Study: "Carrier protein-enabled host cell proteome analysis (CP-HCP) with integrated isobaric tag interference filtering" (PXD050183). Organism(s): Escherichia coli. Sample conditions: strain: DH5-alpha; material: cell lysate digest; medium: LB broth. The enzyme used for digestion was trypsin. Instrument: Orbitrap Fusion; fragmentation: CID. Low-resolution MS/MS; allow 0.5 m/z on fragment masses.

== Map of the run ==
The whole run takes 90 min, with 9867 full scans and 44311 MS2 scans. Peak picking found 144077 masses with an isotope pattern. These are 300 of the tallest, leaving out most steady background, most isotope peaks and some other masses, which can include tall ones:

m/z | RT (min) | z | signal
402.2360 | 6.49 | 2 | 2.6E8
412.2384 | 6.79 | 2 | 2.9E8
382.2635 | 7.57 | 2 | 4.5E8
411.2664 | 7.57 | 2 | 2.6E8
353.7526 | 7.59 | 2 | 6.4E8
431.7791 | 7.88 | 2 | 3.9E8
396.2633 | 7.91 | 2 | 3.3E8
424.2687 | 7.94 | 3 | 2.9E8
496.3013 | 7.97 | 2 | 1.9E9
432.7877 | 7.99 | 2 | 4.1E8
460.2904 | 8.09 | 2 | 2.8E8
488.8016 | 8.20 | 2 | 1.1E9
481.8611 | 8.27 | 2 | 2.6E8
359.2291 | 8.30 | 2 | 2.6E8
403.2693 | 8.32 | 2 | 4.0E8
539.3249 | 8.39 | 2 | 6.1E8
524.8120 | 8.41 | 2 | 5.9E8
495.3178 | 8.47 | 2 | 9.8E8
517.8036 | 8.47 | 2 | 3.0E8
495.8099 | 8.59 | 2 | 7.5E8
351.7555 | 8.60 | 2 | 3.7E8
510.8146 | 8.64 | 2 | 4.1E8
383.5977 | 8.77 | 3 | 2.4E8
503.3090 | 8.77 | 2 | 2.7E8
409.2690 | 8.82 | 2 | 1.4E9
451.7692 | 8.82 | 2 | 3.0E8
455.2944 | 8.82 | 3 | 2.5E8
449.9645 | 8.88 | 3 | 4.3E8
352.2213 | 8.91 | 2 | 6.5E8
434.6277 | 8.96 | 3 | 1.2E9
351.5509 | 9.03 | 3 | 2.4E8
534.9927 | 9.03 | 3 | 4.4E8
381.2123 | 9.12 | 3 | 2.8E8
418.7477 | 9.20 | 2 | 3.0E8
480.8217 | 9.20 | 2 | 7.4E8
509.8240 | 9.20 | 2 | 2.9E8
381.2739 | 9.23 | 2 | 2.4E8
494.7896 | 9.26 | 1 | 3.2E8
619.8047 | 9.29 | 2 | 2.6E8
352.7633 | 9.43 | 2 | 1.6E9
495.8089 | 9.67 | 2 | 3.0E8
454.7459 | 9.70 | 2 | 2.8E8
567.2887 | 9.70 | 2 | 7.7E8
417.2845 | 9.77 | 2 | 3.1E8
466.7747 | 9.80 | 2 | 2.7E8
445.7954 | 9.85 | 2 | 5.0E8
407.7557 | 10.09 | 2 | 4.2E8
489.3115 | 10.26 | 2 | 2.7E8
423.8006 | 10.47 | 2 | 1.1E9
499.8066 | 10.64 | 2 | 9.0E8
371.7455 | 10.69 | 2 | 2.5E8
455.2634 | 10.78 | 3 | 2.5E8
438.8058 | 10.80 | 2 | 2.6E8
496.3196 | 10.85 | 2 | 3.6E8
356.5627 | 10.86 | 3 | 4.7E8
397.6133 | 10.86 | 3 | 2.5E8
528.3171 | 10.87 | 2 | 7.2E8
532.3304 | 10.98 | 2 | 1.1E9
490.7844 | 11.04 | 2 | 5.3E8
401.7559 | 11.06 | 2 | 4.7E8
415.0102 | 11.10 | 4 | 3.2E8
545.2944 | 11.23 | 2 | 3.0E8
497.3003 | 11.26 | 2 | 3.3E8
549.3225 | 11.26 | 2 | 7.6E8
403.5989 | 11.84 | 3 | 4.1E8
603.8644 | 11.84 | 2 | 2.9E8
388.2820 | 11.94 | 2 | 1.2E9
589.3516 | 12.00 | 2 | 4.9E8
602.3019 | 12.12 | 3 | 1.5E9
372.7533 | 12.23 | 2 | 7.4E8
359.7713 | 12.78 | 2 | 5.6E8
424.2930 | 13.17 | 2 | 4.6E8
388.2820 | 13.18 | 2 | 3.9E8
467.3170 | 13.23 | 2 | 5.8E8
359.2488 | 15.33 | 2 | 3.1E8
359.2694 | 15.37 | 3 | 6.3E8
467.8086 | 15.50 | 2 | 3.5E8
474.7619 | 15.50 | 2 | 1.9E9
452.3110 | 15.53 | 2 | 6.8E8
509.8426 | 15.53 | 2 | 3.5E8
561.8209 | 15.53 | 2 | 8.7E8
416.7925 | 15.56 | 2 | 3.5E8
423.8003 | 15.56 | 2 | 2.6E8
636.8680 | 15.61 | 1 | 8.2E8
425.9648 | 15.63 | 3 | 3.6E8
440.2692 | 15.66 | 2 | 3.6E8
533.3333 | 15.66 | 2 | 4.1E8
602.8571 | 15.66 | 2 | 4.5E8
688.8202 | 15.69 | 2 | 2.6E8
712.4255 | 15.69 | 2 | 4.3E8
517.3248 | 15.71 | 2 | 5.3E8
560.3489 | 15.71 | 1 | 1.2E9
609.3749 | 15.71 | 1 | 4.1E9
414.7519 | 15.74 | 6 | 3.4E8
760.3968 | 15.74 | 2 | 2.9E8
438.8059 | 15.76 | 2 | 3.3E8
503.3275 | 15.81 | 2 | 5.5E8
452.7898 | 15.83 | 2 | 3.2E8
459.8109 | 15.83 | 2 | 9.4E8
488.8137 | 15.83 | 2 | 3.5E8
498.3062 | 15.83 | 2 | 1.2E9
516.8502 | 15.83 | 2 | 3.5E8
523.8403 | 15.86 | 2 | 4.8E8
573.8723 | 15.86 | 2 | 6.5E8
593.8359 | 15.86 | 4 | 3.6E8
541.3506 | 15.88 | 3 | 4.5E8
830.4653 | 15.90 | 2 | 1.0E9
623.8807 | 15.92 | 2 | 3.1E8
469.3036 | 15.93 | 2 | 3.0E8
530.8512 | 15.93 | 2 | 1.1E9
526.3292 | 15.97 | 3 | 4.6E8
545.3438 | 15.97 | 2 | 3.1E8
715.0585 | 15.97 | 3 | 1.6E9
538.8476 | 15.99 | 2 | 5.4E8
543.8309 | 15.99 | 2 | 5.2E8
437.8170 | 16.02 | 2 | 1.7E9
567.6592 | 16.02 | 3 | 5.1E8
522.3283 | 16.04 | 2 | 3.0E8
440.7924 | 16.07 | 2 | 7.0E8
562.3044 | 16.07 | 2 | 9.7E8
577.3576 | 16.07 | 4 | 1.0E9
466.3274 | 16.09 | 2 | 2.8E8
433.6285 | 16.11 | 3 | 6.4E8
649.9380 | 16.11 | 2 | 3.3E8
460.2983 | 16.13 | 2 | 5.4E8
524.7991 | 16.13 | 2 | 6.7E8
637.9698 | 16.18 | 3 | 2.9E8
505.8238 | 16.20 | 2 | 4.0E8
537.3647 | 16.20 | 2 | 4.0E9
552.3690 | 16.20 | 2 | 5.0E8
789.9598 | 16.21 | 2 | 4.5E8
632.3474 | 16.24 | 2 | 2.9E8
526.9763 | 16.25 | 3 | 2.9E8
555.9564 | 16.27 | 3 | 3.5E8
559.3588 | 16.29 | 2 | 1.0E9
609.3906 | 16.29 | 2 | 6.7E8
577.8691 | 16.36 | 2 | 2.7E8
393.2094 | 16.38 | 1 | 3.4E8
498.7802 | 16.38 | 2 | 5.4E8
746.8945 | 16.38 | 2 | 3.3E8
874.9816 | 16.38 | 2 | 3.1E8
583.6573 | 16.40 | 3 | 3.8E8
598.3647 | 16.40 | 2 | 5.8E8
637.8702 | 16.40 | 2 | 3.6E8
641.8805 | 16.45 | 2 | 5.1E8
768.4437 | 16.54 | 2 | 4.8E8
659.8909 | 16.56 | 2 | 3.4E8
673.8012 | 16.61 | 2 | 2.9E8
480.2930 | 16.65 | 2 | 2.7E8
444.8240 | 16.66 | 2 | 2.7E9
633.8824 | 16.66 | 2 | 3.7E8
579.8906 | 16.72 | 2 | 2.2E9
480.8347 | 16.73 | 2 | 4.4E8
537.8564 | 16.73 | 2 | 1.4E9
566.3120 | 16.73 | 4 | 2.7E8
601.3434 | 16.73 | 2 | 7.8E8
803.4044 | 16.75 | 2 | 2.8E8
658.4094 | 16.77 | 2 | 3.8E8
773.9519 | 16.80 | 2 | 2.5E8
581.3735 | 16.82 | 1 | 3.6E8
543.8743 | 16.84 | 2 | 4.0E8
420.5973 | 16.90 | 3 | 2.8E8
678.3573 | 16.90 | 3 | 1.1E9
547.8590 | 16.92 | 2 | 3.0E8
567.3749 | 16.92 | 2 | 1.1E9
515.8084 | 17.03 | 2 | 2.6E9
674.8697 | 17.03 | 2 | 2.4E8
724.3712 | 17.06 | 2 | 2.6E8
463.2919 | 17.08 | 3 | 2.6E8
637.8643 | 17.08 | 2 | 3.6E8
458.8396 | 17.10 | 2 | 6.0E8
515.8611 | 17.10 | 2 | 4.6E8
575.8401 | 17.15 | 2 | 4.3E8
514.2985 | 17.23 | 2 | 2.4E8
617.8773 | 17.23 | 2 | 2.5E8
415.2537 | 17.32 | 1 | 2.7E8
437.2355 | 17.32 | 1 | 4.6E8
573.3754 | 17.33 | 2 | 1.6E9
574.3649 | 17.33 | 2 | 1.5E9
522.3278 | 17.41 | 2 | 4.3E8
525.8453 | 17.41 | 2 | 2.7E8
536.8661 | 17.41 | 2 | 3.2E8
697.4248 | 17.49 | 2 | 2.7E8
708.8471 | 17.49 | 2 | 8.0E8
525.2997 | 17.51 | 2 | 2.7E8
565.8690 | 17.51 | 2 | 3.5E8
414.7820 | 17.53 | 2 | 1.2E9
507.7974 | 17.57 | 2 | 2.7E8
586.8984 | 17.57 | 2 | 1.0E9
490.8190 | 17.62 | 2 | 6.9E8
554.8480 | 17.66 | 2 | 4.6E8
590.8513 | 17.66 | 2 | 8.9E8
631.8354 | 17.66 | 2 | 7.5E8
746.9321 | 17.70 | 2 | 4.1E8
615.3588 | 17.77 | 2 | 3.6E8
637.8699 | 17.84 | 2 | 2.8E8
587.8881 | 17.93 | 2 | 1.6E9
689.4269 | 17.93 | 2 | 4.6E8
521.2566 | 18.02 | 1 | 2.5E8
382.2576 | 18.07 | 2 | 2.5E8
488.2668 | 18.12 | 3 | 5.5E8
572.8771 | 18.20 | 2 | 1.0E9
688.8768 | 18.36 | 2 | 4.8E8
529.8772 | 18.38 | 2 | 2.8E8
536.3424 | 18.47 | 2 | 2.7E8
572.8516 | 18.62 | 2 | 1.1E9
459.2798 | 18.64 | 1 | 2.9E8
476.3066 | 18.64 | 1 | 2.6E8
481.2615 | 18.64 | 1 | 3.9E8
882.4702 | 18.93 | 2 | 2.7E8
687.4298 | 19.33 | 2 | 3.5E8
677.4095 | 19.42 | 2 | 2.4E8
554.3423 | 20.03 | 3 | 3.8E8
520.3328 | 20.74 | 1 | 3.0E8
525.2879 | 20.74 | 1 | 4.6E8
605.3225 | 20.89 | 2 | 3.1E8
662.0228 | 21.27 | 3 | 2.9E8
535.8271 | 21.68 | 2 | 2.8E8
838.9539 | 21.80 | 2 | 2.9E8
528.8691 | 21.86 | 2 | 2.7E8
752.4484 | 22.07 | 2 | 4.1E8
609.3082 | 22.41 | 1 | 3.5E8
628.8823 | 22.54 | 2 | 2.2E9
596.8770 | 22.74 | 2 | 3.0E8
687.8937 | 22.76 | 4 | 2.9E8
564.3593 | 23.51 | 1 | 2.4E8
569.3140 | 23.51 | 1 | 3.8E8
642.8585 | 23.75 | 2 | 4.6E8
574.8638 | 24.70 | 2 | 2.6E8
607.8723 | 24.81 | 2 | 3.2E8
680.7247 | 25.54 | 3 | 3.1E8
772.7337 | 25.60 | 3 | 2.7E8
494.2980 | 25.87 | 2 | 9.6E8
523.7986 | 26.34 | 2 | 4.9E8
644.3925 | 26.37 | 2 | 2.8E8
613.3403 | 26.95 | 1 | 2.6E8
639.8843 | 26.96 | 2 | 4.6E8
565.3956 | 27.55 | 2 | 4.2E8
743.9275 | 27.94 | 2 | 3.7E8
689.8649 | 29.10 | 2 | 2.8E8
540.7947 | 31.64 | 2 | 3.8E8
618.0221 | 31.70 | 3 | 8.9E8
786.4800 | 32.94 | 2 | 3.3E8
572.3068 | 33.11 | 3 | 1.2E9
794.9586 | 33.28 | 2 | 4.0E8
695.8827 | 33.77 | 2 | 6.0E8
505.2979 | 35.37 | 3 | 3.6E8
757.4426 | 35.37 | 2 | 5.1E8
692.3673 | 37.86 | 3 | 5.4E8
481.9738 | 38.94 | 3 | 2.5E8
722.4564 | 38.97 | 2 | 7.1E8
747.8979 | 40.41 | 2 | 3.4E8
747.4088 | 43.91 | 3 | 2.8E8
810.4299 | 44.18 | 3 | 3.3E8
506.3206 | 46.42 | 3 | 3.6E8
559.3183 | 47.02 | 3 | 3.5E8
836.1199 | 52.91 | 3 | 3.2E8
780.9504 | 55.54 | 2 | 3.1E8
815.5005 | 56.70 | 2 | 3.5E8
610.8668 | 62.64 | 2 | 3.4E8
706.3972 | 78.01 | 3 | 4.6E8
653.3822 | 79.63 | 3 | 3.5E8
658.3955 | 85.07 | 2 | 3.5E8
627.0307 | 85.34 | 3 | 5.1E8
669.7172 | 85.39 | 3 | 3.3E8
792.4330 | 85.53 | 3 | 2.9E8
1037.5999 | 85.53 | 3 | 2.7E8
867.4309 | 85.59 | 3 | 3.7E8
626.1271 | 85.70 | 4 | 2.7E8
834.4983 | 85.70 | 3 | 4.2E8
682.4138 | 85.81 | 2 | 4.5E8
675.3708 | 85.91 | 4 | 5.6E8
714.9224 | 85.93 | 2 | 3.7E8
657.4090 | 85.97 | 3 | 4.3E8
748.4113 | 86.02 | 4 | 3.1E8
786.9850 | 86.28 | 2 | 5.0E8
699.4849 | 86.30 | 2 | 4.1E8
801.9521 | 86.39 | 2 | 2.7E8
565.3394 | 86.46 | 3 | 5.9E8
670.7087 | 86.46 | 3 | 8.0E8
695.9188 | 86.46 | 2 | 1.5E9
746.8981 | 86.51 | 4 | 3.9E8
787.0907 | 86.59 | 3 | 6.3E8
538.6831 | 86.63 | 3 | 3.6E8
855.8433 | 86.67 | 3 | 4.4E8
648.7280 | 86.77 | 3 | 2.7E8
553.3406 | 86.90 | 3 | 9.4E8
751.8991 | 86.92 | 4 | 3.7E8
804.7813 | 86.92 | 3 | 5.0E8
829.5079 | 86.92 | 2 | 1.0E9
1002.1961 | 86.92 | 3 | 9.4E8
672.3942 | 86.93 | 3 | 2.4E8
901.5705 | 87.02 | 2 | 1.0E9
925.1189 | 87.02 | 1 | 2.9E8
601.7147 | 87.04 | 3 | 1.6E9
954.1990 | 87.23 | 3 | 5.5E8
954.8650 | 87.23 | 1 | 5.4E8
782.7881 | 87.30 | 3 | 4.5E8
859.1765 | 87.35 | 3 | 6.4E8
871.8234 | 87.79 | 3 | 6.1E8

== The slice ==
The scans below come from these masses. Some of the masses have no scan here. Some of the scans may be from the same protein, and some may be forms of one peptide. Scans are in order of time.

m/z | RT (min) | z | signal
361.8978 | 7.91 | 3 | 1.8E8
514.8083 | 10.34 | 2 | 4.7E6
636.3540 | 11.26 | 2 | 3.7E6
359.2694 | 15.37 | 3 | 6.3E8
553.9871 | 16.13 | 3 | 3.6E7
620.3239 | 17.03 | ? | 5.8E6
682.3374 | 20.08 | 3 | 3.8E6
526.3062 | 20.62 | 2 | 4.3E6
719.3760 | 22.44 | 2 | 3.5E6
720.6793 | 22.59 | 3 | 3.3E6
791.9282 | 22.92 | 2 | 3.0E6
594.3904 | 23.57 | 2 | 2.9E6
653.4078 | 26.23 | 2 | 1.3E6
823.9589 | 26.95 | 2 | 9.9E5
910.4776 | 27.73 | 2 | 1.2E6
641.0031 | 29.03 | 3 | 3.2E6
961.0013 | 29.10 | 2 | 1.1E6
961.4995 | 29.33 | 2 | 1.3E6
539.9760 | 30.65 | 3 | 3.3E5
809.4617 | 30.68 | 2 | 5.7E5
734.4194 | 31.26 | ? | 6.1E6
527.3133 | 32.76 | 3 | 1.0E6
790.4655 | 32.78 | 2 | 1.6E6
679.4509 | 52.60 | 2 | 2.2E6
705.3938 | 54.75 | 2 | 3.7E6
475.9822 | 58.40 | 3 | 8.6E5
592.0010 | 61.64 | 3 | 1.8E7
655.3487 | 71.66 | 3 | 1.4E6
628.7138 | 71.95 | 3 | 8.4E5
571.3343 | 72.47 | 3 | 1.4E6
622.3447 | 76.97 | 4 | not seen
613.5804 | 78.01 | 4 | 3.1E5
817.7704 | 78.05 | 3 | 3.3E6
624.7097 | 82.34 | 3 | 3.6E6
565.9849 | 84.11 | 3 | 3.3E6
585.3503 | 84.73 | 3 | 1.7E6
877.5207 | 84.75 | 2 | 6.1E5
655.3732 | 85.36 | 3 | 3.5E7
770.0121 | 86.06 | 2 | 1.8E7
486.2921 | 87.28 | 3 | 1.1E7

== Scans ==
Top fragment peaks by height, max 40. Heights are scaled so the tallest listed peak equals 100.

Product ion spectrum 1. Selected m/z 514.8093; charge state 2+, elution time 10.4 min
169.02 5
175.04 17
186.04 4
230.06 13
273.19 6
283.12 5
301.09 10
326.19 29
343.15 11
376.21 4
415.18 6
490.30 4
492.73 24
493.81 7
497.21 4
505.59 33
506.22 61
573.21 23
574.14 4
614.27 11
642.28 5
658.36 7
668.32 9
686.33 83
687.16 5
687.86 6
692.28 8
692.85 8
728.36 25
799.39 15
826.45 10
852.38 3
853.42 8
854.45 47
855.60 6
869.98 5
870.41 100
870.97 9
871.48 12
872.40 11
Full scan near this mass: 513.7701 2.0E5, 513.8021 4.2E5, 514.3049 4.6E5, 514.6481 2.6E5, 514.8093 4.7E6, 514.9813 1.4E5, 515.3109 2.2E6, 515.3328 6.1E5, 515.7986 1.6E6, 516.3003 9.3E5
Sequence: [TMT6plex]-ANGTLPAR [0.98]
From: Altronate oxidoreductase (uxaB, P0A6L8)
Matched peaks:
175.04	y1
273.19	a1
301.09	b1
326.19	y3-NH3
343.15	y3
415.18	b2
506.22	p-H2O^2+
573.21	b4
574.14	b4 isotope
614.27	y6
658.36	a5
668.32	b5-H2O
686.33	b5
687.16	b5 isotope
728.36	y7
826.45	a7
854.45	b7
855.60	b7 isotope

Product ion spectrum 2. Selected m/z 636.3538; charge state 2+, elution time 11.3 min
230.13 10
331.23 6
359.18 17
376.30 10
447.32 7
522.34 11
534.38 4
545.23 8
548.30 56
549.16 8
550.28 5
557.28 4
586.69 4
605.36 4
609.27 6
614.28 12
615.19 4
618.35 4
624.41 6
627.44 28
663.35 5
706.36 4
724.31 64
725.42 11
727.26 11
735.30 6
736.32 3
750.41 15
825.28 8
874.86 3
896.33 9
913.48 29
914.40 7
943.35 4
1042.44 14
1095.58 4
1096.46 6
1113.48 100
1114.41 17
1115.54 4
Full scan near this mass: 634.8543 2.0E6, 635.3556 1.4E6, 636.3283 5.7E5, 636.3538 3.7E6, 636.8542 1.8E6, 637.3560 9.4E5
Sequence: [TMT6plex]-EYSDTAK[TMT6plex] [0.99]
From: Uncharacterized protein YodD (yodD, P64519)
Matched peaks:
331.23	a1
359.18	b1
376.30	y1
447.32	y2
522.34	b2
548.30	y3
549.16	y3 isotope
609.27	b3
627.44	p-H2O^2+
663.35	y4
706.36	b4-H2O
724.31	b4
725.42	b4 isotope
750.41	y5
825.28	b5
896.33	b6
913.48	y6
914.40	y6 isotope

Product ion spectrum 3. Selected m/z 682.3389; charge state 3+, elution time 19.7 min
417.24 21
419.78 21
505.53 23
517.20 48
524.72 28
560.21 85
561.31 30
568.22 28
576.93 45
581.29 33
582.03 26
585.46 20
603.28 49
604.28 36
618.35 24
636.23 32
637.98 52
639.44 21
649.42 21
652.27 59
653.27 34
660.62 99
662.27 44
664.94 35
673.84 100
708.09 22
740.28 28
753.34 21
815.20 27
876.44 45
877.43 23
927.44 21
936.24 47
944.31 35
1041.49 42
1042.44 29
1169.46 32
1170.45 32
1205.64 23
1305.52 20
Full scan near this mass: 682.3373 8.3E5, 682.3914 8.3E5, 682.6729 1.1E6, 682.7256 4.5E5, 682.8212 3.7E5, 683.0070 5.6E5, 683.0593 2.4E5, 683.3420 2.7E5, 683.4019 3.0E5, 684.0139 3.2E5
Sequence: [TMT6plex]-GETYPVQDDAHWLER [0.99]
From: Altronate oxidoreductase (uxaB, P0A6L8)
Matched peaks:
417.24	y3
517.20	b3
560.21	b8^2+
585.46	y9^2+
603.28	y4
662.27	b4-H2O
740.28	y5
815.20	y13^2+ or b12^2+
876.44	b6
877.43	b6 isotope
936.24	b14^2+
1041.49	y8
1042.44	y8 isotope
1169.46	y9
1305.52	b10

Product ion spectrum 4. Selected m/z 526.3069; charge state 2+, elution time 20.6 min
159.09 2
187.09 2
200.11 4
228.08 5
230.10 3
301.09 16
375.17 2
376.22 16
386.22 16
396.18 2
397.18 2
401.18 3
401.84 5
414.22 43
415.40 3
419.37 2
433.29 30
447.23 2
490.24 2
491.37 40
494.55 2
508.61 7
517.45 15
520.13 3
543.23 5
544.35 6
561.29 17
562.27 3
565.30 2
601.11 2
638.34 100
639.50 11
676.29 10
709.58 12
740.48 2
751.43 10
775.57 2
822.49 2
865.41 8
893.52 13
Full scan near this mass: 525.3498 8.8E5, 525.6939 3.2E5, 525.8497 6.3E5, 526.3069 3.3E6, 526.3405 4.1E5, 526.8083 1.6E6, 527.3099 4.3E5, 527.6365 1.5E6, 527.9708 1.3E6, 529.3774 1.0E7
Sequence: SVNIFDK[TMT6plex] [0.99]
From: Glutamine--fructose-6-phosphate aminotransferase [isomerizing] (glmS, Q8XEG2)
Matched peaks:
159.09	a2
187.09	b2
301.09	b3
376.22	y1
386.22	a4
396.18	b4-H2O
414.22	b4
415.40	b4 isotope
433.29	y5^2+
491.37	y2
517.45	p-H2O^2+
543.23	b5-H2O
544.35	b5-NH3
561.29	b5
562.27	b5 isotope
638.34	y3
639.50	y3 isotope
676.29	b6
751.43	y4
865.41	y5

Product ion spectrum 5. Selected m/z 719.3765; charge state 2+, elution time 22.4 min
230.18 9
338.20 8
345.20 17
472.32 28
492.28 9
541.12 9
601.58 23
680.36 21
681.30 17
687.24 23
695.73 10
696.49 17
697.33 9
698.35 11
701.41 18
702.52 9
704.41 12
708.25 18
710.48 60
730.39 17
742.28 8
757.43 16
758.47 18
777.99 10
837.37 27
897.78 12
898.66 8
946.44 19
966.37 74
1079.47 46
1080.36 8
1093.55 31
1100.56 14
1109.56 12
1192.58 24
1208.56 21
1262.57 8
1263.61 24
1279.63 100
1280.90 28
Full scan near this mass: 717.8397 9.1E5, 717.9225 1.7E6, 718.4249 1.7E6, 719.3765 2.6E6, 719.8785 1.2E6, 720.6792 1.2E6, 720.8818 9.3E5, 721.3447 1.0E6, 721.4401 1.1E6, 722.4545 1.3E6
Sequence: [TMT6plex]-DFSEEEIIAR [0.99]
From: Fatty acid oxidation complex subunit alpha (fadB, P21177)
Matched peaks:
345.20	b1
472.32	y4
492.28	b2
680.36	a4
708.25	b4
710.48	p-H2O^2+
730.39	y6
837.37	b5
946.44	y8
966.37	b6
1079.47	b7
1080.36	b7 isotope
1093.55	y9
1192.58	b8
1263.61	b9

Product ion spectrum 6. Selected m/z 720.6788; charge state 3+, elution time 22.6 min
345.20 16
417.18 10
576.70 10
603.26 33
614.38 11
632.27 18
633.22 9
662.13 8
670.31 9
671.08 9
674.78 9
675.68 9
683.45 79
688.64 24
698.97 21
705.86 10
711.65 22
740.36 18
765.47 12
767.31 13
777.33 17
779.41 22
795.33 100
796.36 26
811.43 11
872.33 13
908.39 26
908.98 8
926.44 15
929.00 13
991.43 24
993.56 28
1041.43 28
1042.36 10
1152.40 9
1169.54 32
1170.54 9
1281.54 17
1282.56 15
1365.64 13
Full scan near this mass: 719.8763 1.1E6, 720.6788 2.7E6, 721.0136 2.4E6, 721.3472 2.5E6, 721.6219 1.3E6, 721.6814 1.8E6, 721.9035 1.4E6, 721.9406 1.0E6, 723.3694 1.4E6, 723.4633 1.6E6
Against scan 3, the neutral mass is about 115.02 Da heavier. Recurring here: that scan's y3, y4, y5, y8 and y9. Moved by the same mass, divided by the ion's charge: scan 3's b3 to 632.27 (b4 here), b6 to 991.43 (b7 here), b14^2+ to 993.56 (b15^2+ here).
Sequence: [TMT6plex]-N[Deamidated]GETYPVQDDAHWLER [0.98]
From: Altronate oxidoreductase (uxaB, P0A6L8)
Matched peaks:
345.20	b1
417.18	y3
603.26	y4
632.27	b4
633.22	b4 isotope
683.45	y11^2+
740.36	y5
767.31	a5
777.33	b5-H2O
779.41	b12^2+
795.33	b5
796.36	b5 isotope
811.43	y6
872.33	b13^2+
908.39	y15^2+ or y7-H2O
926.44	y7
929.00	b14^2+
991.43	b7
993.56	b15^2+
1041.43	y8
1042.36	y8 isotope
1169.54	y9
1170.54	y9 isotope
1365.64	y11

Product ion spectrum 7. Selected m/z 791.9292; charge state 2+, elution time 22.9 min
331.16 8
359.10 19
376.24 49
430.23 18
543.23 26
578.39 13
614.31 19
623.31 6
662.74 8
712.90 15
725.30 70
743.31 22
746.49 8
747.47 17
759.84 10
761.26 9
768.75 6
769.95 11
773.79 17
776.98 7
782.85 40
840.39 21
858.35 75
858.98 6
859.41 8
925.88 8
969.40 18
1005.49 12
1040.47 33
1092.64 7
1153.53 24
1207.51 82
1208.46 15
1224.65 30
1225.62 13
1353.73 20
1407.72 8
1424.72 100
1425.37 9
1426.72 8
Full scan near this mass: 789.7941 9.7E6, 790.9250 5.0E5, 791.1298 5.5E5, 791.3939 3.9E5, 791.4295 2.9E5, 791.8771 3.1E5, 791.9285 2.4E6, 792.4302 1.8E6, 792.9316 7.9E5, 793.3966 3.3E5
Sequence: [TMT6plex]-EALAEDFSDK[TMT6plex] [0.99]
From: Glutamine--fructose-6-phosphate aminotransferase [isomerizing] (glmS, Q8XEG2)
Matched peaks:
331.16	a1
359.10	b1
376.24	y1
430.23	b2
543.23	b3
578.39	y3
614.31	b4
725.30	y4
743.31	b5
782.85	p-H2O^2+
840.39	y5
858.35	b6
969.40	y6
1005.49	b7
1040.47	y7
1092.64	b8
1153.53	y8
1207.51	b9
1208.46	b9 isotope
1224.65	y9
1225.62	y9 isotope

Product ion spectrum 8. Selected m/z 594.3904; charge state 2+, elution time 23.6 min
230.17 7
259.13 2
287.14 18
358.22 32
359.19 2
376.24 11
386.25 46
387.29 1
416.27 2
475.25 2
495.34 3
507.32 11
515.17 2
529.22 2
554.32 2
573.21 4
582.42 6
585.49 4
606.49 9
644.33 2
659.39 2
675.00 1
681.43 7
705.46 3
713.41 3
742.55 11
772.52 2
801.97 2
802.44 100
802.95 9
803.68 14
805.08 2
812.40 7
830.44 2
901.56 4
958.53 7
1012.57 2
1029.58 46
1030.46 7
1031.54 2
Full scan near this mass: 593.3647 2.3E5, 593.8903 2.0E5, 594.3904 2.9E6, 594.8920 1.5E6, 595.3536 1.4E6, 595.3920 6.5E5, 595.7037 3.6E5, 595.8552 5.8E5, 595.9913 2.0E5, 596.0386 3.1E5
Sequence: [TMT6plex]-GVPVVMK[TMT6plex] [0.99]
From: Fatty acid oxidation complex subunit alpha (fadB, P21177)
Matched peaks:
259.13	a1
287.14	b1
358.22	a2
376.24	y1
386.25	b2
387.29	b2 isotope
507.32	y2
582.42	b4
585.49	p-H2O^2+
606.49	y3
681.43	b5
705.46	y4
802.44	y5
812.40	b6
901.56	y6

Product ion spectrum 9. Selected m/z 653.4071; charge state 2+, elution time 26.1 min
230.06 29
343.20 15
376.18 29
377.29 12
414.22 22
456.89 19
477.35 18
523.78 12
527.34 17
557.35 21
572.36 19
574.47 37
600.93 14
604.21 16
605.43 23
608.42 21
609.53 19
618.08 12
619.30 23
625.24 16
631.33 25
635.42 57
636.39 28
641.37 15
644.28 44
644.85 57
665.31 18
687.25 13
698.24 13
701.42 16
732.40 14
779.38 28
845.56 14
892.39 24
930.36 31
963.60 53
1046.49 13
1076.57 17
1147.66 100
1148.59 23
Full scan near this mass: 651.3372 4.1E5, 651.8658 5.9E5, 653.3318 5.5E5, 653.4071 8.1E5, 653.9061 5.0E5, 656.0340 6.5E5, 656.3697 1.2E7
Sequence: [TMT6plex]-IALNGMTK[TMT6plex] [0.99]
From: Altronate oxidoreductase (uxaB, P0A6L8)
Matched peaks:
343.20	b1
376.18	y1
414.22	b2
477.35	y2
527.34	b3
608.42	y3
641.37	b4
644.28	p-H2O^2+
665.31	y4
698.24	b5
779.38	y5
892.39	y6
930.36	b7
963.60	y7

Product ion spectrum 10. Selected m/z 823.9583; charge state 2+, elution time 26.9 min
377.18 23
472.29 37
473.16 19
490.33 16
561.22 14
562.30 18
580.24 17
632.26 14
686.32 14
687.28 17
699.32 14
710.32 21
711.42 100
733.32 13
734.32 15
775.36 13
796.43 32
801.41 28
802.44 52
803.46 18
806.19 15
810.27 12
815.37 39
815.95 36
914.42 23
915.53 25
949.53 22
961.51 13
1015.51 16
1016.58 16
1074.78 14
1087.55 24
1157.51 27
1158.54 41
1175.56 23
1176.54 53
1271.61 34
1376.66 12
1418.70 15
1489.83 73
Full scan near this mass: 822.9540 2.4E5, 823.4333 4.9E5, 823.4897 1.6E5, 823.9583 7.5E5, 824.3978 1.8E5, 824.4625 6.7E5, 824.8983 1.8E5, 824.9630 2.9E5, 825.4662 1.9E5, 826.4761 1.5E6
Sequence: [TMT6plex]-FIAATNVNDTVPR [0.95]
From: Threonine synthase (thrC, P00934)
Matched peaks:
377.18	b1
472.29	y4
490.33	b2
561.22	b3
632.26	b4
733.32	b5
815.37	p-H2O^2+
914.42	y8
1015.51	y9
1157.51	y11
1158.54	b9-NH3
1175.56	b9

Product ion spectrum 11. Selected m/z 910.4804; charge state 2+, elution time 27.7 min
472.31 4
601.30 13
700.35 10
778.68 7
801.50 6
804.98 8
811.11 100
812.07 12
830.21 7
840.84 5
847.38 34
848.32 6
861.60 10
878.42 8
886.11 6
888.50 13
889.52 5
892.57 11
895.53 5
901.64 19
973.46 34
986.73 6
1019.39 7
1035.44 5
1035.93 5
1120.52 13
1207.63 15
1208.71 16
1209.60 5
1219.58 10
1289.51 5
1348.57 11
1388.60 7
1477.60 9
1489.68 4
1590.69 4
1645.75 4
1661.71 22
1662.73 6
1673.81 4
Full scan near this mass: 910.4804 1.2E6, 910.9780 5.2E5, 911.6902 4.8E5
Sequence: [TMT6plex]-LEEVTGDQMGVTGVR [0.99]
From: Thioredoxin reductase (trxB, P0A9P5)
Matched peaks:
472.31	b2
601.30	b3
700.35	b4
801.50	b5
847.38	y8
848.32	y8 isotope
901.64	p-H2O^2+
973.46	b7
1019.39	y10
1120.52	y11
1219.58	y12
1289.51	b10
1348.57	y13
1388.60	b11
1477.60	y14
1489.68	b12
1645.75	b14

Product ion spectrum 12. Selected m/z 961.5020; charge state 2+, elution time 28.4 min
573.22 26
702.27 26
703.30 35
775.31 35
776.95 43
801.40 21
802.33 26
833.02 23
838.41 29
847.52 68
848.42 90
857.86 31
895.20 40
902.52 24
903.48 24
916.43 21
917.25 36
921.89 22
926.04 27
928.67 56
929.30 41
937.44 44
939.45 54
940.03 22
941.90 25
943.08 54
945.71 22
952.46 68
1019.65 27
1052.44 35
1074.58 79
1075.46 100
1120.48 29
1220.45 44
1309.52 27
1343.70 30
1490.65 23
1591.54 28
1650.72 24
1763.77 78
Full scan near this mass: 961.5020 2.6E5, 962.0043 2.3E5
Sequence: [TMT6plex]-TLEEVTGDQMGVTGVR at M+1 [0.60] or other [0.40]
From: Thioredoxin reductase (trxB, P0A9P5), if the peptide is right
Matched peaks:
573.22	b3
702.27	b4 or y7-NH3
801.40	b5
847.52	y8
902.52	b6
952.46	p-H2O^2+
1019.65	y10
1074.58	b8
1120.48	y11

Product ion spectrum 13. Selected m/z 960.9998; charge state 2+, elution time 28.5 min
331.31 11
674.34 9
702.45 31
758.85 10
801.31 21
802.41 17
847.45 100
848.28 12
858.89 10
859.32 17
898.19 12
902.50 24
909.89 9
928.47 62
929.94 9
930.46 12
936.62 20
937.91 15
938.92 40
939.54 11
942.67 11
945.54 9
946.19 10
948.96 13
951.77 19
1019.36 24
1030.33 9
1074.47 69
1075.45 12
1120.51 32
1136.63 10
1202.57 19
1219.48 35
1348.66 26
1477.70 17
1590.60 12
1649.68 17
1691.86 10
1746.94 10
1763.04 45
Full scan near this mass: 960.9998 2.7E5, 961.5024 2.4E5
Relative to scan 11, the neutral mass is about 101.04 Da heavier. Shared peaks include that scan's y8, y10, y11, y12, y13 and y14. Moved by the same mass: that scan's b3 to 702.45 (b4 here), b4 to 801.31 (b5 here), b5 to 902.50 (b6 here), b7 to 1074.47 (b8 here), b14 to 1746.94 (b15 here).
Sequence: [TMT6plex]-TLEEVTGDQMGVTGVR [0.99]
From: Thioredoxin reductase (trxB, P0A9P5)
Matched peaks:
331.31	y3 or b1
674.34	a4
702.45	b4
801.31	b5
847.45	y8
848.28	y8 isotope
902.50	b6
951.77	p-H2O^2+
1019.36	y10
1074.47	b8
1075.45	b8 isotope
1120.51	y11
1202.57	b9
1219.48	y12
1348.66	y13
1477.70	y14
1590.60	y15
1746.94	b15

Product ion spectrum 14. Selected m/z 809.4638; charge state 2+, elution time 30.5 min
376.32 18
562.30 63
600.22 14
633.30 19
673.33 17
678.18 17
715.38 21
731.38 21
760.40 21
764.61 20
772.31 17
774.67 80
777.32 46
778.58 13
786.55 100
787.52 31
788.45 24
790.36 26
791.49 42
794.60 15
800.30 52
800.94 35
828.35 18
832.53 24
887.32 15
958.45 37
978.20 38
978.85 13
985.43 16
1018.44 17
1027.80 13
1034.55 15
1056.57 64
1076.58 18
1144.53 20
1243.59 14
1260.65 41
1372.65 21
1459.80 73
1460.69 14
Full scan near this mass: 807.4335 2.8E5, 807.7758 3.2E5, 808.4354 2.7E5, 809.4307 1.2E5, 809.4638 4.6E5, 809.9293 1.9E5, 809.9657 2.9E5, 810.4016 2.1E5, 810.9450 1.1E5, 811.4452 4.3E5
Sequence: [TMT6plex]-QAINGDLDWK[TMT6plex] [0.95]
From: Fatty acid oxidation complex subunit alpha (fadB, P21177)
Matched peaks:
376.32	y1
562.30	y2
772.31	y4-H2O
790.36	y4
800.30	p-H2O^2+
828.35	b6
1056.57	b8
1076.58	y7
1243.59	y9-NH3
1260.65	y9

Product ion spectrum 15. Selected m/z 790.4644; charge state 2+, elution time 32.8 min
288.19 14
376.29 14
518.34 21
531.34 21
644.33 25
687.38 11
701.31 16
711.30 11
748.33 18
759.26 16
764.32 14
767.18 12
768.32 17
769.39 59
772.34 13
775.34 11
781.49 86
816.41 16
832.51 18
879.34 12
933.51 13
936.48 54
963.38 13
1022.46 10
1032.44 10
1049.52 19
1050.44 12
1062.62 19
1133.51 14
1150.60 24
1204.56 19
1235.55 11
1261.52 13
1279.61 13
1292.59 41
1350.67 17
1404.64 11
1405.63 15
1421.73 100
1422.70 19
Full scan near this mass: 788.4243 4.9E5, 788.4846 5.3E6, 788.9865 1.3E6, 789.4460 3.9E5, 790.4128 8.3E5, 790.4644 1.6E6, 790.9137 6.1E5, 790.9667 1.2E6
Sequence: [TMT6plex]-SLTLGMTEAAK[TMT6plex] [0.99]
From: Fatty acid oxidation complex subunit alpha (fadB, P21177)
Matched peaks:
376.29	y1
518.34	y3
531.34	b3
644.33	b4
701.31	b5
748.33	y5
781.49	p-H2O^2+
832.51	b6
879.34	y6
933.51	b7
936.48	y7
1032.44	y8-NH3
1049.52	y8
1050.44	y8 isotope
1062.62	b8
1133.51	b9
1150.60	y9
1204.56	b10

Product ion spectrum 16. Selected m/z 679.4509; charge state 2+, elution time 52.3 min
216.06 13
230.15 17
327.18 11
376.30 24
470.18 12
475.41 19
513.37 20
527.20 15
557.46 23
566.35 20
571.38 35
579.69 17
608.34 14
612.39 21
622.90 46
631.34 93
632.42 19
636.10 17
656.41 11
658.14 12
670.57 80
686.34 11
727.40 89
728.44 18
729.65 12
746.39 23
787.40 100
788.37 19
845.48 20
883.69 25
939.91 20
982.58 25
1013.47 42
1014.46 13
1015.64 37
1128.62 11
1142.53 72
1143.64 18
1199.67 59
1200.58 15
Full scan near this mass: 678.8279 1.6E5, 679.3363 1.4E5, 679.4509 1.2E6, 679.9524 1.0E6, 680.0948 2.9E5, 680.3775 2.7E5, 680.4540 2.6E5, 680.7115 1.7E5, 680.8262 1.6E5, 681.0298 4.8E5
Sequence: [TMT6plex]-IGLVDGVVK[TMT6plex] [0.99]
From: Fatty acid oxidation complex subunit alpha (fadB, P21177)
Matched peaks:
376.30	y1
475.41	y2
513.37	b3
612.39	b4
631.34	y4
632.42	y4 isotope
670.57	p-H2O^2+
727.40	b5
746.39	y5
845.48	y6
982.58	b8
1015.64	y8

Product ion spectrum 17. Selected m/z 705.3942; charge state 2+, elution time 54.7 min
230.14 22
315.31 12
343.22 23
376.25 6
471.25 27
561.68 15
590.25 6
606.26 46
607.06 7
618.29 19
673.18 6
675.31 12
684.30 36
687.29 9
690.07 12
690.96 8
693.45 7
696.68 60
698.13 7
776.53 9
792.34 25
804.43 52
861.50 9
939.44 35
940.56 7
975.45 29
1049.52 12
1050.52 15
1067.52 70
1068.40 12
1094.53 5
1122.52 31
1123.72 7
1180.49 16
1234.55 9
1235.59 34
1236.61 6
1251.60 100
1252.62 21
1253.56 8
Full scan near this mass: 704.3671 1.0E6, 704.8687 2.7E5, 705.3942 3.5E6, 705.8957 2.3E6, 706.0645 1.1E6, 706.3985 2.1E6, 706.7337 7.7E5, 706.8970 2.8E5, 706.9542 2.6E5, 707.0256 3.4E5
Sequence: [TMT6plex]-IQFGEGNFLR [0.99]
From: Altronate oxidoreductase (uxaB, P0A6L8)
Matched peaks:
315.31	a1
343.22	b1
471.25	b2
590.25	a3
606.26	y5
618.29	b3
675.31	b4
696.68	p-H2O^2+
792.34	y7
804.43	b5
861.50	b6
939.44	y8
940.56	y8 isotope
975.45	b7
1049.52	y9-H2O
1050.52	y9-NH3
1067.52	y9
1068.40	y9 isotope
1094.53	a8
1122.52	b8
1123.72	b8 isotope
1235.59	b9
1236.61	b9 isotope

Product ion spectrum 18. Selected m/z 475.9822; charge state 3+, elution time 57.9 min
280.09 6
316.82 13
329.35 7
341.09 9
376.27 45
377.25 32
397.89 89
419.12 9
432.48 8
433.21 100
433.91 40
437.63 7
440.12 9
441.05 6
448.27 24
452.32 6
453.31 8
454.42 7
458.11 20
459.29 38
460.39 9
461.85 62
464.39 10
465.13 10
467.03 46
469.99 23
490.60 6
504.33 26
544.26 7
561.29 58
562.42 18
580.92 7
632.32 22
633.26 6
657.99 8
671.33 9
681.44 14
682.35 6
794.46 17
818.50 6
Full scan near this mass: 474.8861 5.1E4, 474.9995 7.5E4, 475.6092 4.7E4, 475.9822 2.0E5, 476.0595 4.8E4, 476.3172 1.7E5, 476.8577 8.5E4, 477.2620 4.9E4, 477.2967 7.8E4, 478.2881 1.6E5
Sequence: [TMT6plex]-LPQLLAGQK[TMT6plex] [0.99]
From: Altronate oxidoreductase (uxaB, P0A6L8)
Matched peaks:
316.82	y4^2+
341.09	b4^2+
376.27	y1
397.89	b5^2+
433.21	b6^2+
440.12	b2
461.85	b7^2+
469.99	p-H2O^3+
504.33	y2
544.26	y3-NH3
561.29	y3
562.42	y3 isotope
632.32	y4
633.26	y4 isotope
681.44	b4
682.35	b4 isotope
794.46	b5

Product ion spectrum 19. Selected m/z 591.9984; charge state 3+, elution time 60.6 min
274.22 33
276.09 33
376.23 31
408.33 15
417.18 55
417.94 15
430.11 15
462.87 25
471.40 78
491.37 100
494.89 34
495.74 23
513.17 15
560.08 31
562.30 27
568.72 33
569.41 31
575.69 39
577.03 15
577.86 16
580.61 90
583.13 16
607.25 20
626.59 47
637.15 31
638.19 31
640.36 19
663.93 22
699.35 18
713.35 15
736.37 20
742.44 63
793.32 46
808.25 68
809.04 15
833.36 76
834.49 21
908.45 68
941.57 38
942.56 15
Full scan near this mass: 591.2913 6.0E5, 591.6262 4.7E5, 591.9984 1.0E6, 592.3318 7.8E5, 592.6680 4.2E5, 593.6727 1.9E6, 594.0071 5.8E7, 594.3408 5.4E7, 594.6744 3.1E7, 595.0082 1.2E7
Sequence: [TMT6plex]-IGIISNNPEFADVR [0.99]
From: Lactaldehyde reductase (fucO, P0A9S2)
Matched peaks:
274.22	y2
408.33	y7-H2O^2+
417.18	y7^2+
471.40	b7^2+
513.17	b3
607.25	y5
626.59	b4
713.35	b5
736.37	y6
833.36	y7
834.49	y7 isotope
941.57	b7
942.56	b7 isotope

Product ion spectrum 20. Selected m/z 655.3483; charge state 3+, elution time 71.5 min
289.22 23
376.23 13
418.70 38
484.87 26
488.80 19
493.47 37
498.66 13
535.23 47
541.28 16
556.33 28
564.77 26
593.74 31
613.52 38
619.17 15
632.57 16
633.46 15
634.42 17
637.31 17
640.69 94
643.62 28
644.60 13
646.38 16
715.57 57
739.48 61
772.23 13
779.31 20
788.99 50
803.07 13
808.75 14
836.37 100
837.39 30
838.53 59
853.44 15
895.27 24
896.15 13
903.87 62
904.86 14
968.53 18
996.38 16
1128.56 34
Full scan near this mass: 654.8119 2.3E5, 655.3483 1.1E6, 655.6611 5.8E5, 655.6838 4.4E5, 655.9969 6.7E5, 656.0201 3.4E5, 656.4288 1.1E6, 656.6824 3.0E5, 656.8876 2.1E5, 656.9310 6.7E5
Sequence: [TMT6plex]-TPIVVNDC[Carbamidomethyl]PGFFVNR [0.99]
From: Fatty acid oxidation complex subunit alpha (fadB, P21177)
Matched peaks:
289.22	y2
418.70	y7^2+
484.87	b7^2+
498.66	y8^2+
535.23	y4
541.28	b3
556.33	y9^2+
564.77	b8^2+
613.52	b9^2+ or y10^2+
715.57	b11^2+
739.48	y6 or b5
788.99	b12^2+
836.37	y7
837.39	y7 isotope
838.53	b13^2+
853.44	b6
895.27	b14^2+
968.53	b7
996.38	y8
1128.56	b8

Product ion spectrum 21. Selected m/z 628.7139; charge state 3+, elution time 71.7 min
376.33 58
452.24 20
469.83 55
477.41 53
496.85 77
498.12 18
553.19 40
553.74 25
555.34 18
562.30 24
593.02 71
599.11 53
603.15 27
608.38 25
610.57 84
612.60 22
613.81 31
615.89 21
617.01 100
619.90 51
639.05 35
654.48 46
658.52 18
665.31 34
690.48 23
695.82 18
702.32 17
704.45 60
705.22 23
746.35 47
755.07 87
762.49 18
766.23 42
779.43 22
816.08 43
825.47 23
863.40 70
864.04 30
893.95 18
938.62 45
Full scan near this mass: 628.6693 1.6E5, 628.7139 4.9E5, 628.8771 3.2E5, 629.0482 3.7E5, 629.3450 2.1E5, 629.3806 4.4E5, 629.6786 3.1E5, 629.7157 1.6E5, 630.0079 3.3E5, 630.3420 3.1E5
Compared with scan 9, this peptide measures about 578.32 Da heavier. Shared peaks include scan 9's y1, y2, y4 and y5.
Sequence: [TMT6plex]-HQLLSIALNGMTK[TMT6plex] [0.99]
From: Altronate oxidoreductase (uxaB, P0A6L8)
Matched peaks:
376.33	y1
477.41	y2
496.85	b7^2+
553.19	b8^2+
608.38	y3 or b3
610.57	b9^2+
639.05	y10^2+ or b10^2+
665.31	y4
704.45	b11^2+
755.07	b12^2+
762.49	y5-NH3
779.43	y5

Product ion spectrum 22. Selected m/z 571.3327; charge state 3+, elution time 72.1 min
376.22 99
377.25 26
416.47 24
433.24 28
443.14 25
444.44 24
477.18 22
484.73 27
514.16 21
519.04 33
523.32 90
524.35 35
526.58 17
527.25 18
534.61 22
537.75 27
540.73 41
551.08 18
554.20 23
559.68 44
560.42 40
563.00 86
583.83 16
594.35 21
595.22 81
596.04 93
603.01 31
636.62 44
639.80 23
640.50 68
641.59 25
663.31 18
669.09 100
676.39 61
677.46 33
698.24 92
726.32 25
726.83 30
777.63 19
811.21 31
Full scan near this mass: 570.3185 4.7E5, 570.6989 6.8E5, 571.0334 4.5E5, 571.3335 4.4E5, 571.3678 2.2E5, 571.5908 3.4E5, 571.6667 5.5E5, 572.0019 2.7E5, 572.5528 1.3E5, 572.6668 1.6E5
Sequence: [TMT6plex]-YLGLPSEEAFK[TMT6plex] [0.99]
From: Thioredoxin reductase (trxB, P0A9P5)
Matched peaks:
376.22	y1
377.25	y1 isotope
519.04	y7^2+
523.32	y2
524.35	y2 isotope
559.68	b8^2+
594.35	y3
595.22	b9^2+
669.09	b10^2+
676.39	b4
677.46	b4 isotope

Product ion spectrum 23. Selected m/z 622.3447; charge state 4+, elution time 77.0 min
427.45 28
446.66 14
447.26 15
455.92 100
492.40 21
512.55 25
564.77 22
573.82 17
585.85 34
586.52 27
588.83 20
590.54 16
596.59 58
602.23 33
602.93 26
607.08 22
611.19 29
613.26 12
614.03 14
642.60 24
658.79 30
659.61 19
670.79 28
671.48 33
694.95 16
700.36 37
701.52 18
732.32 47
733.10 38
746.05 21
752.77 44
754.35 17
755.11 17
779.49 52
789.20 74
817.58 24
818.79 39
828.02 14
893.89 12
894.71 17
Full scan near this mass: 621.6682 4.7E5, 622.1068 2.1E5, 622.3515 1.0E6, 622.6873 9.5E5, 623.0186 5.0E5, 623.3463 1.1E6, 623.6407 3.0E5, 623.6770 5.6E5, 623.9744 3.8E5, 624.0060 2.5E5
Sequence: [TMT6plex]-DQLNPGEYGLFLGTAHPAK[TMT6plex] [0.99]
From: Threonine synthase (thrC, P00934)
Matched peaks:
427.45	y6^2+
447.26	y2
455.92	y7^2+
512.55	y8^2+
585.85	y9^2+
596.59	y15^3+
602.23	b9^2+
642.60	y10^2+
700.36	b4
701.52	b4 isotope
732.32	b11^2+
752.77	y12^2+ or y5
779.49	b5-H2O
789.20	b12^2+

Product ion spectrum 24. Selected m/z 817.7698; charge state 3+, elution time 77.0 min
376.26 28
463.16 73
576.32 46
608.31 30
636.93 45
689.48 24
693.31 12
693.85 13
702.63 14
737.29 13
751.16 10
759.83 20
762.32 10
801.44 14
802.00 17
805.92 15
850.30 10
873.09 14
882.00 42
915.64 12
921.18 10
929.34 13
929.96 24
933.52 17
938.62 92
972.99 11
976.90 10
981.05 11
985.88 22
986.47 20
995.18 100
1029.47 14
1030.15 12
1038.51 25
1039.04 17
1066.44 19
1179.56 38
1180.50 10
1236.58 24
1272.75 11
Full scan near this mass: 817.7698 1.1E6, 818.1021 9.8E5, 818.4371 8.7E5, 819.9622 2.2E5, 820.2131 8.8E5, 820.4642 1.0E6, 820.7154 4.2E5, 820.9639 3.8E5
Sequence: ISHGQVDLSELGPNADELLSK[TMT6plex] [0.99]
From: Glutamine--fructose-6-phosphate aminotransferase [isomerizing] (glmS, Q8XEG2)
Matched peaks:
376.26	y1
463.16	y2
576.32	y3
608.31	y9^2+
636.93	y10^2+
689.48	y4
693.85	y11^2+
737.29	b7
759.83	b15^2+
801.44	y13^2+ or y5-NH3
850.30	b8
873.09	b17-H2O^2+
882.00	b17^2+
915.64	y15^2+
933.52	y6
938.62	b18^2+
995.18	b19^2+
1029.47	y17^2+ or b20-H2O^2+
1038.51	b20^2+
1066.44	b10
1179.56	b11
1180.50	b11 isotope
1236.58	b12
1272.75	y10

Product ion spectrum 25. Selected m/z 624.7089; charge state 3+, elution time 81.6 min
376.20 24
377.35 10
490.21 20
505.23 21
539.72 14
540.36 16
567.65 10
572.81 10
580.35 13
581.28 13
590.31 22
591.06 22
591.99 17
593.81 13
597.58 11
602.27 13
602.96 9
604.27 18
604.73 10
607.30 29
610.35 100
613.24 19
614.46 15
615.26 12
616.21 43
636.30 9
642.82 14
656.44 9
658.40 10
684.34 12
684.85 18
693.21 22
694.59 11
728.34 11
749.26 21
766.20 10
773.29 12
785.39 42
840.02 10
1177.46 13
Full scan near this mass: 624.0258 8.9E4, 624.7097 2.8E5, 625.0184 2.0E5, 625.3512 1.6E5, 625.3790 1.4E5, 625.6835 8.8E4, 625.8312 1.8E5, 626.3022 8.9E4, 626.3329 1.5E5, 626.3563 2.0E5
Sequence: [TMT6plex]-ANLQPVLITGMEK[TMT6plex] [0.90]
From: Thioredoxin reductase (trxB, P0A9P5)
Matched peaks:
376.20	y1
505.23	y2
539.72	b8^2+
590.31	b9^2+
610.35	b10-H2O^2+
636.30	y3
656.44	b4
684.85	b11^2+
693.21	y4
749.26	b12^2+

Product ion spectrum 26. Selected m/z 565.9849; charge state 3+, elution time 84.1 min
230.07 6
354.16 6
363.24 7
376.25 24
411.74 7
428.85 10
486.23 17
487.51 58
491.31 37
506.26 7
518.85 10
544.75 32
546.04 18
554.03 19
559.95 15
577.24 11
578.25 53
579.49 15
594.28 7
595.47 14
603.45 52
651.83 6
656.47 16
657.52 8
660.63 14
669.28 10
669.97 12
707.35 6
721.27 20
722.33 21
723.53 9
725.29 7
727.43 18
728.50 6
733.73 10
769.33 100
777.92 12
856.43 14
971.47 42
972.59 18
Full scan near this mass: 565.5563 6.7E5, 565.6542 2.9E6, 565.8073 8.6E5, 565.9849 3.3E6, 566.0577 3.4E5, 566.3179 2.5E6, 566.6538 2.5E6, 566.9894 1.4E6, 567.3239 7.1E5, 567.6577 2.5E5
Compared with scan 7, this peptide measures about 113.09 Da heavier. The peaks in common include that scan's y1, y3 and y4. Moved by the same mass: that scan's b3 to 656.47 (b4 here), b4 to 727.43 (b5 here), b5 to 856.43 (b6 here), b6 to 971.47 (b7 here).
Sequence: [TMT6plex]-IEALAEDFSDK[TMT6plex] [0.99]
From: Glutamine--fructose-6-phosphate aminotransferase [isomerizing] (glmS, Q8XEG2)
Matched peaks:
363.24	y4^2+
376.25	y1
411.74	y5-H2O^2+
428.85	b6^2+
486.23	b7^2+
491.31	y2
577.24	y8^2+
578.25	y3
594.28	b9-H2O^2+
603.45	b9^2+
651.83	b10-H2O^2+
656.47	b4
657.52	b4 isotope
707.35	y4-H2O
725.29	y4
727.43	b5
728.50	b5 isotope
856.43	b6
971.47	b7
972.59	b7 isotope

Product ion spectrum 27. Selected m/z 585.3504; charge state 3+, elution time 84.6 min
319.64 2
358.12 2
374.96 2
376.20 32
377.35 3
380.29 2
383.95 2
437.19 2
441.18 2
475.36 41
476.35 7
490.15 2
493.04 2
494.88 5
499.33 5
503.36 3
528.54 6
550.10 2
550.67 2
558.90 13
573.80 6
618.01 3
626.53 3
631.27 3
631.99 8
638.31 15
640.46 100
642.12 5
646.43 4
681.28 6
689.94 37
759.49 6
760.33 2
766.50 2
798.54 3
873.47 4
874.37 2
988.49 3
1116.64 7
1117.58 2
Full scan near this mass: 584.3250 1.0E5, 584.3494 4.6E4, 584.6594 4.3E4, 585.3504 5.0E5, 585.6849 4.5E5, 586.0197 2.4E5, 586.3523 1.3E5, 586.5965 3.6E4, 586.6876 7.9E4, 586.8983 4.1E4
Sequence: [TMT6plex]-VGIFLNDQYVK[TMT6plex] [0.99]
From: Fatty acid oxidation complex subunit alpha (fadB, P21177)
Matched peaks:
376.20	y1
377.35	y1 isotope
380.29	b5^2+
475.36	y2
476.35	y2 isotope
494.88	b7^2+
499.33	b3
558.90	b8^2+
638.31	y3
640.46	b9^2+
646.43	b4
689.94	b10^2+
759.49	b5
760.33	b5 isotope
766.50	y4
873.47	b6
874.37	b6 isotope
988.49	b7
1116.64	b8
1117.58	b8 isotope

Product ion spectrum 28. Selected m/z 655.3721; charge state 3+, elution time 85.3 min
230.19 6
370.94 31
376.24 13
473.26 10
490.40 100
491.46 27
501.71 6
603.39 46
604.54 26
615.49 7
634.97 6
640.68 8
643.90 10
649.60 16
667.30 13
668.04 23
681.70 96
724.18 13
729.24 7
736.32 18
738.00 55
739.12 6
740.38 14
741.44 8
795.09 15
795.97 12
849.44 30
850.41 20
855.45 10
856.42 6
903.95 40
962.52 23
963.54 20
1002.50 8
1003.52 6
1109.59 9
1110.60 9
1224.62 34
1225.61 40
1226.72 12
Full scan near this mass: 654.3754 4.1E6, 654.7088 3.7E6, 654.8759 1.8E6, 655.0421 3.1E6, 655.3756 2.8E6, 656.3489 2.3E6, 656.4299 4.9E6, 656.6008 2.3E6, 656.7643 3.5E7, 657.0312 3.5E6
Sequence: [TMT6plex]-FETEIIFDHINK[TMT6plex] [0.99]
From: Thioredoxin reductase (trxB, P0A9P5)
Matched peaks:
370.94	y4^2+
376.24	y1
473.26	y2-NH3 or b6-H2O^2+
490.40	y2
491.46	y2 isotope
501.71	y6^2+
603.39	y3
649.60	p-H2O^3+
681.70	b9^2+
736.32	b4
738.00	b10^2+
740.38	y4
741.44	y4 isotope
795.09	b11^2+
849.44	b5
850.41	b5 isotope
855.45	y5
856.42	y5 isotope
962.52	b6
1002.50	y6
1003.52	y6 isotope
1109.59	b7
1224.62	b8

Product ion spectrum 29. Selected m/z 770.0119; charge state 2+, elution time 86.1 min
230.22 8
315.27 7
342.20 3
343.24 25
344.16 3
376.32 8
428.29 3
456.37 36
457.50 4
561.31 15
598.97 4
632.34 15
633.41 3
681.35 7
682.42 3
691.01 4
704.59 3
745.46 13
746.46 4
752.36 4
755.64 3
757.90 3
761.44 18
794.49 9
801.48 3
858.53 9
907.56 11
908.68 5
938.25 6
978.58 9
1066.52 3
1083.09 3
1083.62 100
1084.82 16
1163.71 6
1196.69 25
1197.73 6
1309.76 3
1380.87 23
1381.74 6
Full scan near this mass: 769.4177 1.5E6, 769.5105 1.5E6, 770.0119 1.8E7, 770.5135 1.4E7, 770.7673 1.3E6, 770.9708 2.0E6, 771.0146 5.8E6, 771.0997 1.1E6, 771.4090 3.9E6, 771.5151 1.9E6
Compared with scan 18, the neutral mass is about 113.08 Da heavier. Recurring here: that scan's y1, y3 and y4. Moved by the same mass: that scan's b4 to 794.49 (b5 here), b5 to 907.56 (b6 here).
Sequence: [TMT6plex]-ILPQLLAGQK[TMT6plex] [0.99]
From: Altronate oxidoreductase (uxaB, P0A6L8)
Matched peaks:
315.27	a1
343.24	b1
376.32	y1
428.29	a2
456.37	b2
457.50	b2 isotope
561.31	y3
598.97	y9^2+
632.34	y4
633.41	y4 isotope
681.35	b4
682.42	b4 isotope
745.46	y5
746.46	y5 isotope
794.49	b5
858.53	y6
907.56	b6
908.68	b6 isotope
978.58	b7
1066.52	y8-NH3
1083.62	y8
1084.82	y8 isotope
1163.71	b9
1196.69	y9
1197.73	y9 isotope

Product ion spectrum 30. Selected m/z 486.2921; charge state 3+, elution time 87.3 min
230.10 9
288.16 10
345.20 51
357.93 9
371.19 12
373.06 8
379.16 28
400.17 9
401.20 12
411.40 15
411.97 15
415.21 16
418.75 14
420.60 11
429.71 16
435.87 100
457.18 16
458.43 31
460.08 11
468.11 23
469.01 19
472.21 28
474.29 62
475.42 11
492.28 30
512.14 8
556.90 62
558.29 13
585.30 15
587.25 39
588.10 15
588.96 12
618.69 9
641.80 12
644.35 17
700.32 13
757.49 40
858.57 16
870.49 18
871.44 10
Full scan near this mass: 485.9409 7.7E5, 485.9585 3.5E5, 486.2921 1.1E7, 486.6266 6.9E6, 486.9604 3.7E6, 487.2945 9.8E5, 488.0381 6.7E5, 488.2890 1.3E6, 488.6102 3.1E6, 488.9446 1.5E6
Sequence: [TMT6plex]-DVAEILLEGLR [0.99]
From: Glutamine--fructose-6-phosphate aminotransferase [isomerizing] (glmS, Q8XEG2)
Matched peaks:
288.16	y2
345.20	y3 or b1
379.16	b5^2+
435.87	b6^2+
474.29	y4
475.42	y4 isotope
492.28	b7^2+
556.90	y10^2+ or b8^2+
585.30	b9^2+
587.25	y5
588.10	y5 isotope
641.80	b10^2+
644.35	b4
700.32	y6
757.49	b5
870.49	b6
871.44	b6 isotope

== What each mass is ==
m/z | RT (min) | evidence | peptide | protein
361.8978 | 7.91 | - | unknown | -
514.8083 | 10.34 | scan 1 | [TMT6plex]-ANGTLPAR | uxaB
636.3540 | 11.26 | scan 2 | [TMT6plex]-EYSDTAK[TMT6plex] | yodD
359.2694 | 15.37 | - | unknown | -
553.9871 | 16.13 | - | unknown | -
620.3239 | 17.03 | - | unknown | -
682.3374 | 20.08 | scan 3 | [TMT6plex]-GETYPVQDDAHWLER | uxaB
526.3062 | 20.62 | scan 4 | SVNIFDK[TMT6plex] | glmS
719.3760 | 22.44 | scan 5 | [TMT6plex]-DFSEEEIIAR | fadB
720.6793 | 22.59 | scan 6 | [TMT6plex]-N[Deamidated]GETYPVQDDAHWLER | uxaB
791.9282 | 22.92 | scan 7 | [TMT6plex]-EALAEDFSDK[TMT6plex] | glmS
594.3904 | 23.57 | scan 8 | [TMT6plex]-GVPVVMK[TMT6plex] | fadB
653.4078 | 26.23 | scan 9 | [TMT6plex]-IALNGMTK[TMT6plex] | uxaB
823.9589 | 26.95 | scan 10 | [TMT6plex]-FIAATNVNDTVPR | thrC
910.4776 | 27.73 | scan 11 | [TMT6plex]-LEEVTGDQMGVTGVR | trxB
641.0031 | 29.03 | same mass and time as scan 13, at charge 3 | [TMT6plex]-TLEEVTGDQMGVTGVR | trxB
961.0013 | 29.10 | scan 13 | [TMT6plex]-TLEEVTGDQMGVTGVR | trxB
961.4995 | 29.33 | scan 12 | [TMT6plex]-TLEEVTGDQMGVTGVR at M+1 (uncertain) | trxB, if the peptide is right
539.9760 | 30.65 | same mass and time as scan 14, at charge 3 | [TMT6plex]-QAINGDLDWK[TMT6plex] | fadB
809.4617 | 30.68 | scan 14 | [TMT6plex]-QAINGDLDWK[TMT6plex] | fadB
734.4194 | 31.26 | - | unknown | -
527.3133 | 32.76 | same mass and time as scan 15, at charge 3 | [TMT6plex]-SLTLGMTEAAK[TMT6plex] | fadB
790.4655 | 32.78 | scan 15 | [TMT6plex]-SLTLGMTEAAK[TMT6plex] | fadB
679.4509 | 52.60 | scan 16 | [TMT6plex]-IGLVDGVVK[TMT6plex] | fadB
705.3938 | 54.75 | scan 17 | [TMT6plex]-IQFGEGNFLR | uxaB
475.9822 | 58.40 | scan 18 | [TMT6plex]-LPQLLAGQK[TMT6plex] | uxaB
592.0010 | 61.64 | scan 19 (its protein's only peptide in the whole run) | [TMT6plex]-IGIISNNPEFADVR | fucO (rests on one peptide)
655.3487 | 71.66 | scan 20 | [TMT6plex]-TPIVVNDC[Carbamidomethyl]PGFFVNR | fadB
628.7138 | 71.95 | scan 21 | [TMT6plex]-HQLLSIALNGMTK[TMT6plex] | uxaB
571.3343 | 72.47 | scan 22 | [TMT6plex]-YLGLPSEEAFK[TMT6plex] | trxB
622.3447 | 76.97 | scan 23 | [TMT6plex]-DQLNPGEYGLFLGTAHPAK[TMT6plex] | thrC
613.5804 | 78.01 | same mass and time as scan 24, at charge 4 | ISHGQVDLSELGPNADELLSK[TMT6plex] | glmS
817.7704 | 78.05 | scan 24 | ISHGQVDLSELGPNADELLSK[TMT6plex] | glmS
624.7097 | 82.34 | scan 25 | [TMT6plex]-ANLQPVLITGMEK[TMT6plex] | trxB
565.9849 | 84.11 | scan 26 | [TMT6plex]-IEALAEDFSDK[TMT6plex] | glmS
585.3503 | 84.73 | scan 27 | [TMT6plex]-VGIFLNDQYVK[TMT6plex] | fadB
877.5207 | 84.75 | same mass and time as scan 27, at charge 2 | [TMT6plex]-VGIFLNDQYVK[TMT6plex] | fadB
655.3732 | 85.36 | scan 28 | [TMT6plex]-FETEIIFDHINK[TMT6plex] | trxB
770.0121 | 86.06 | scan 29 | [TMT6plex]-ILPQLLAGQK[TMT6plex] | uxaB
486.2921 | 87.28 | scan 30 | [TMT6plex]-DVAEILLEGLR | glmS

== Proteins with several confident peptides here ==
- Scans 1, 3, 6, 9, 17, 18, 21 and 29: 8 peptides of Altronate oxidoreductase (uxaB, P0A6L8). These scans cover residues 19-28, 354-366, 371-388 and 405-420 of its 483 residues.
- Scans 4, 7, 24, 26 and 30: 5 peptides of Glutamine--fructose-6-phosphate aminotransferase [isomerizing] (glmS, Q8XEG2). These scans cover residues 12-22, 219-225, 272-292 and 455-465 of its 609 residues.
- Scans 5, 8, 14, 15, 16, 20 and 27: 7 peptides of Fatty acid oxidation complex subunit alpha (fadB, P21177). These scans cover residues 181-189, 203-212, 290-300, 336-342, 348-358, 487-501 and 621-630 of its 729 residues.
- Scans 10 and 23: 2 peptides of Threonine synthase (thrC, P00934). These scans cover residues 269-281 and 363-381 of its 428 residues.
- Scans 11, 13, 22, 25 and 28: 5 peptides of Thioredoxin reductase (trxB, P0A9P5). These scans cover residues 28-40, 76-87, 119-129 and 207-222 of its 321 residues. Scan 12 may belong here too.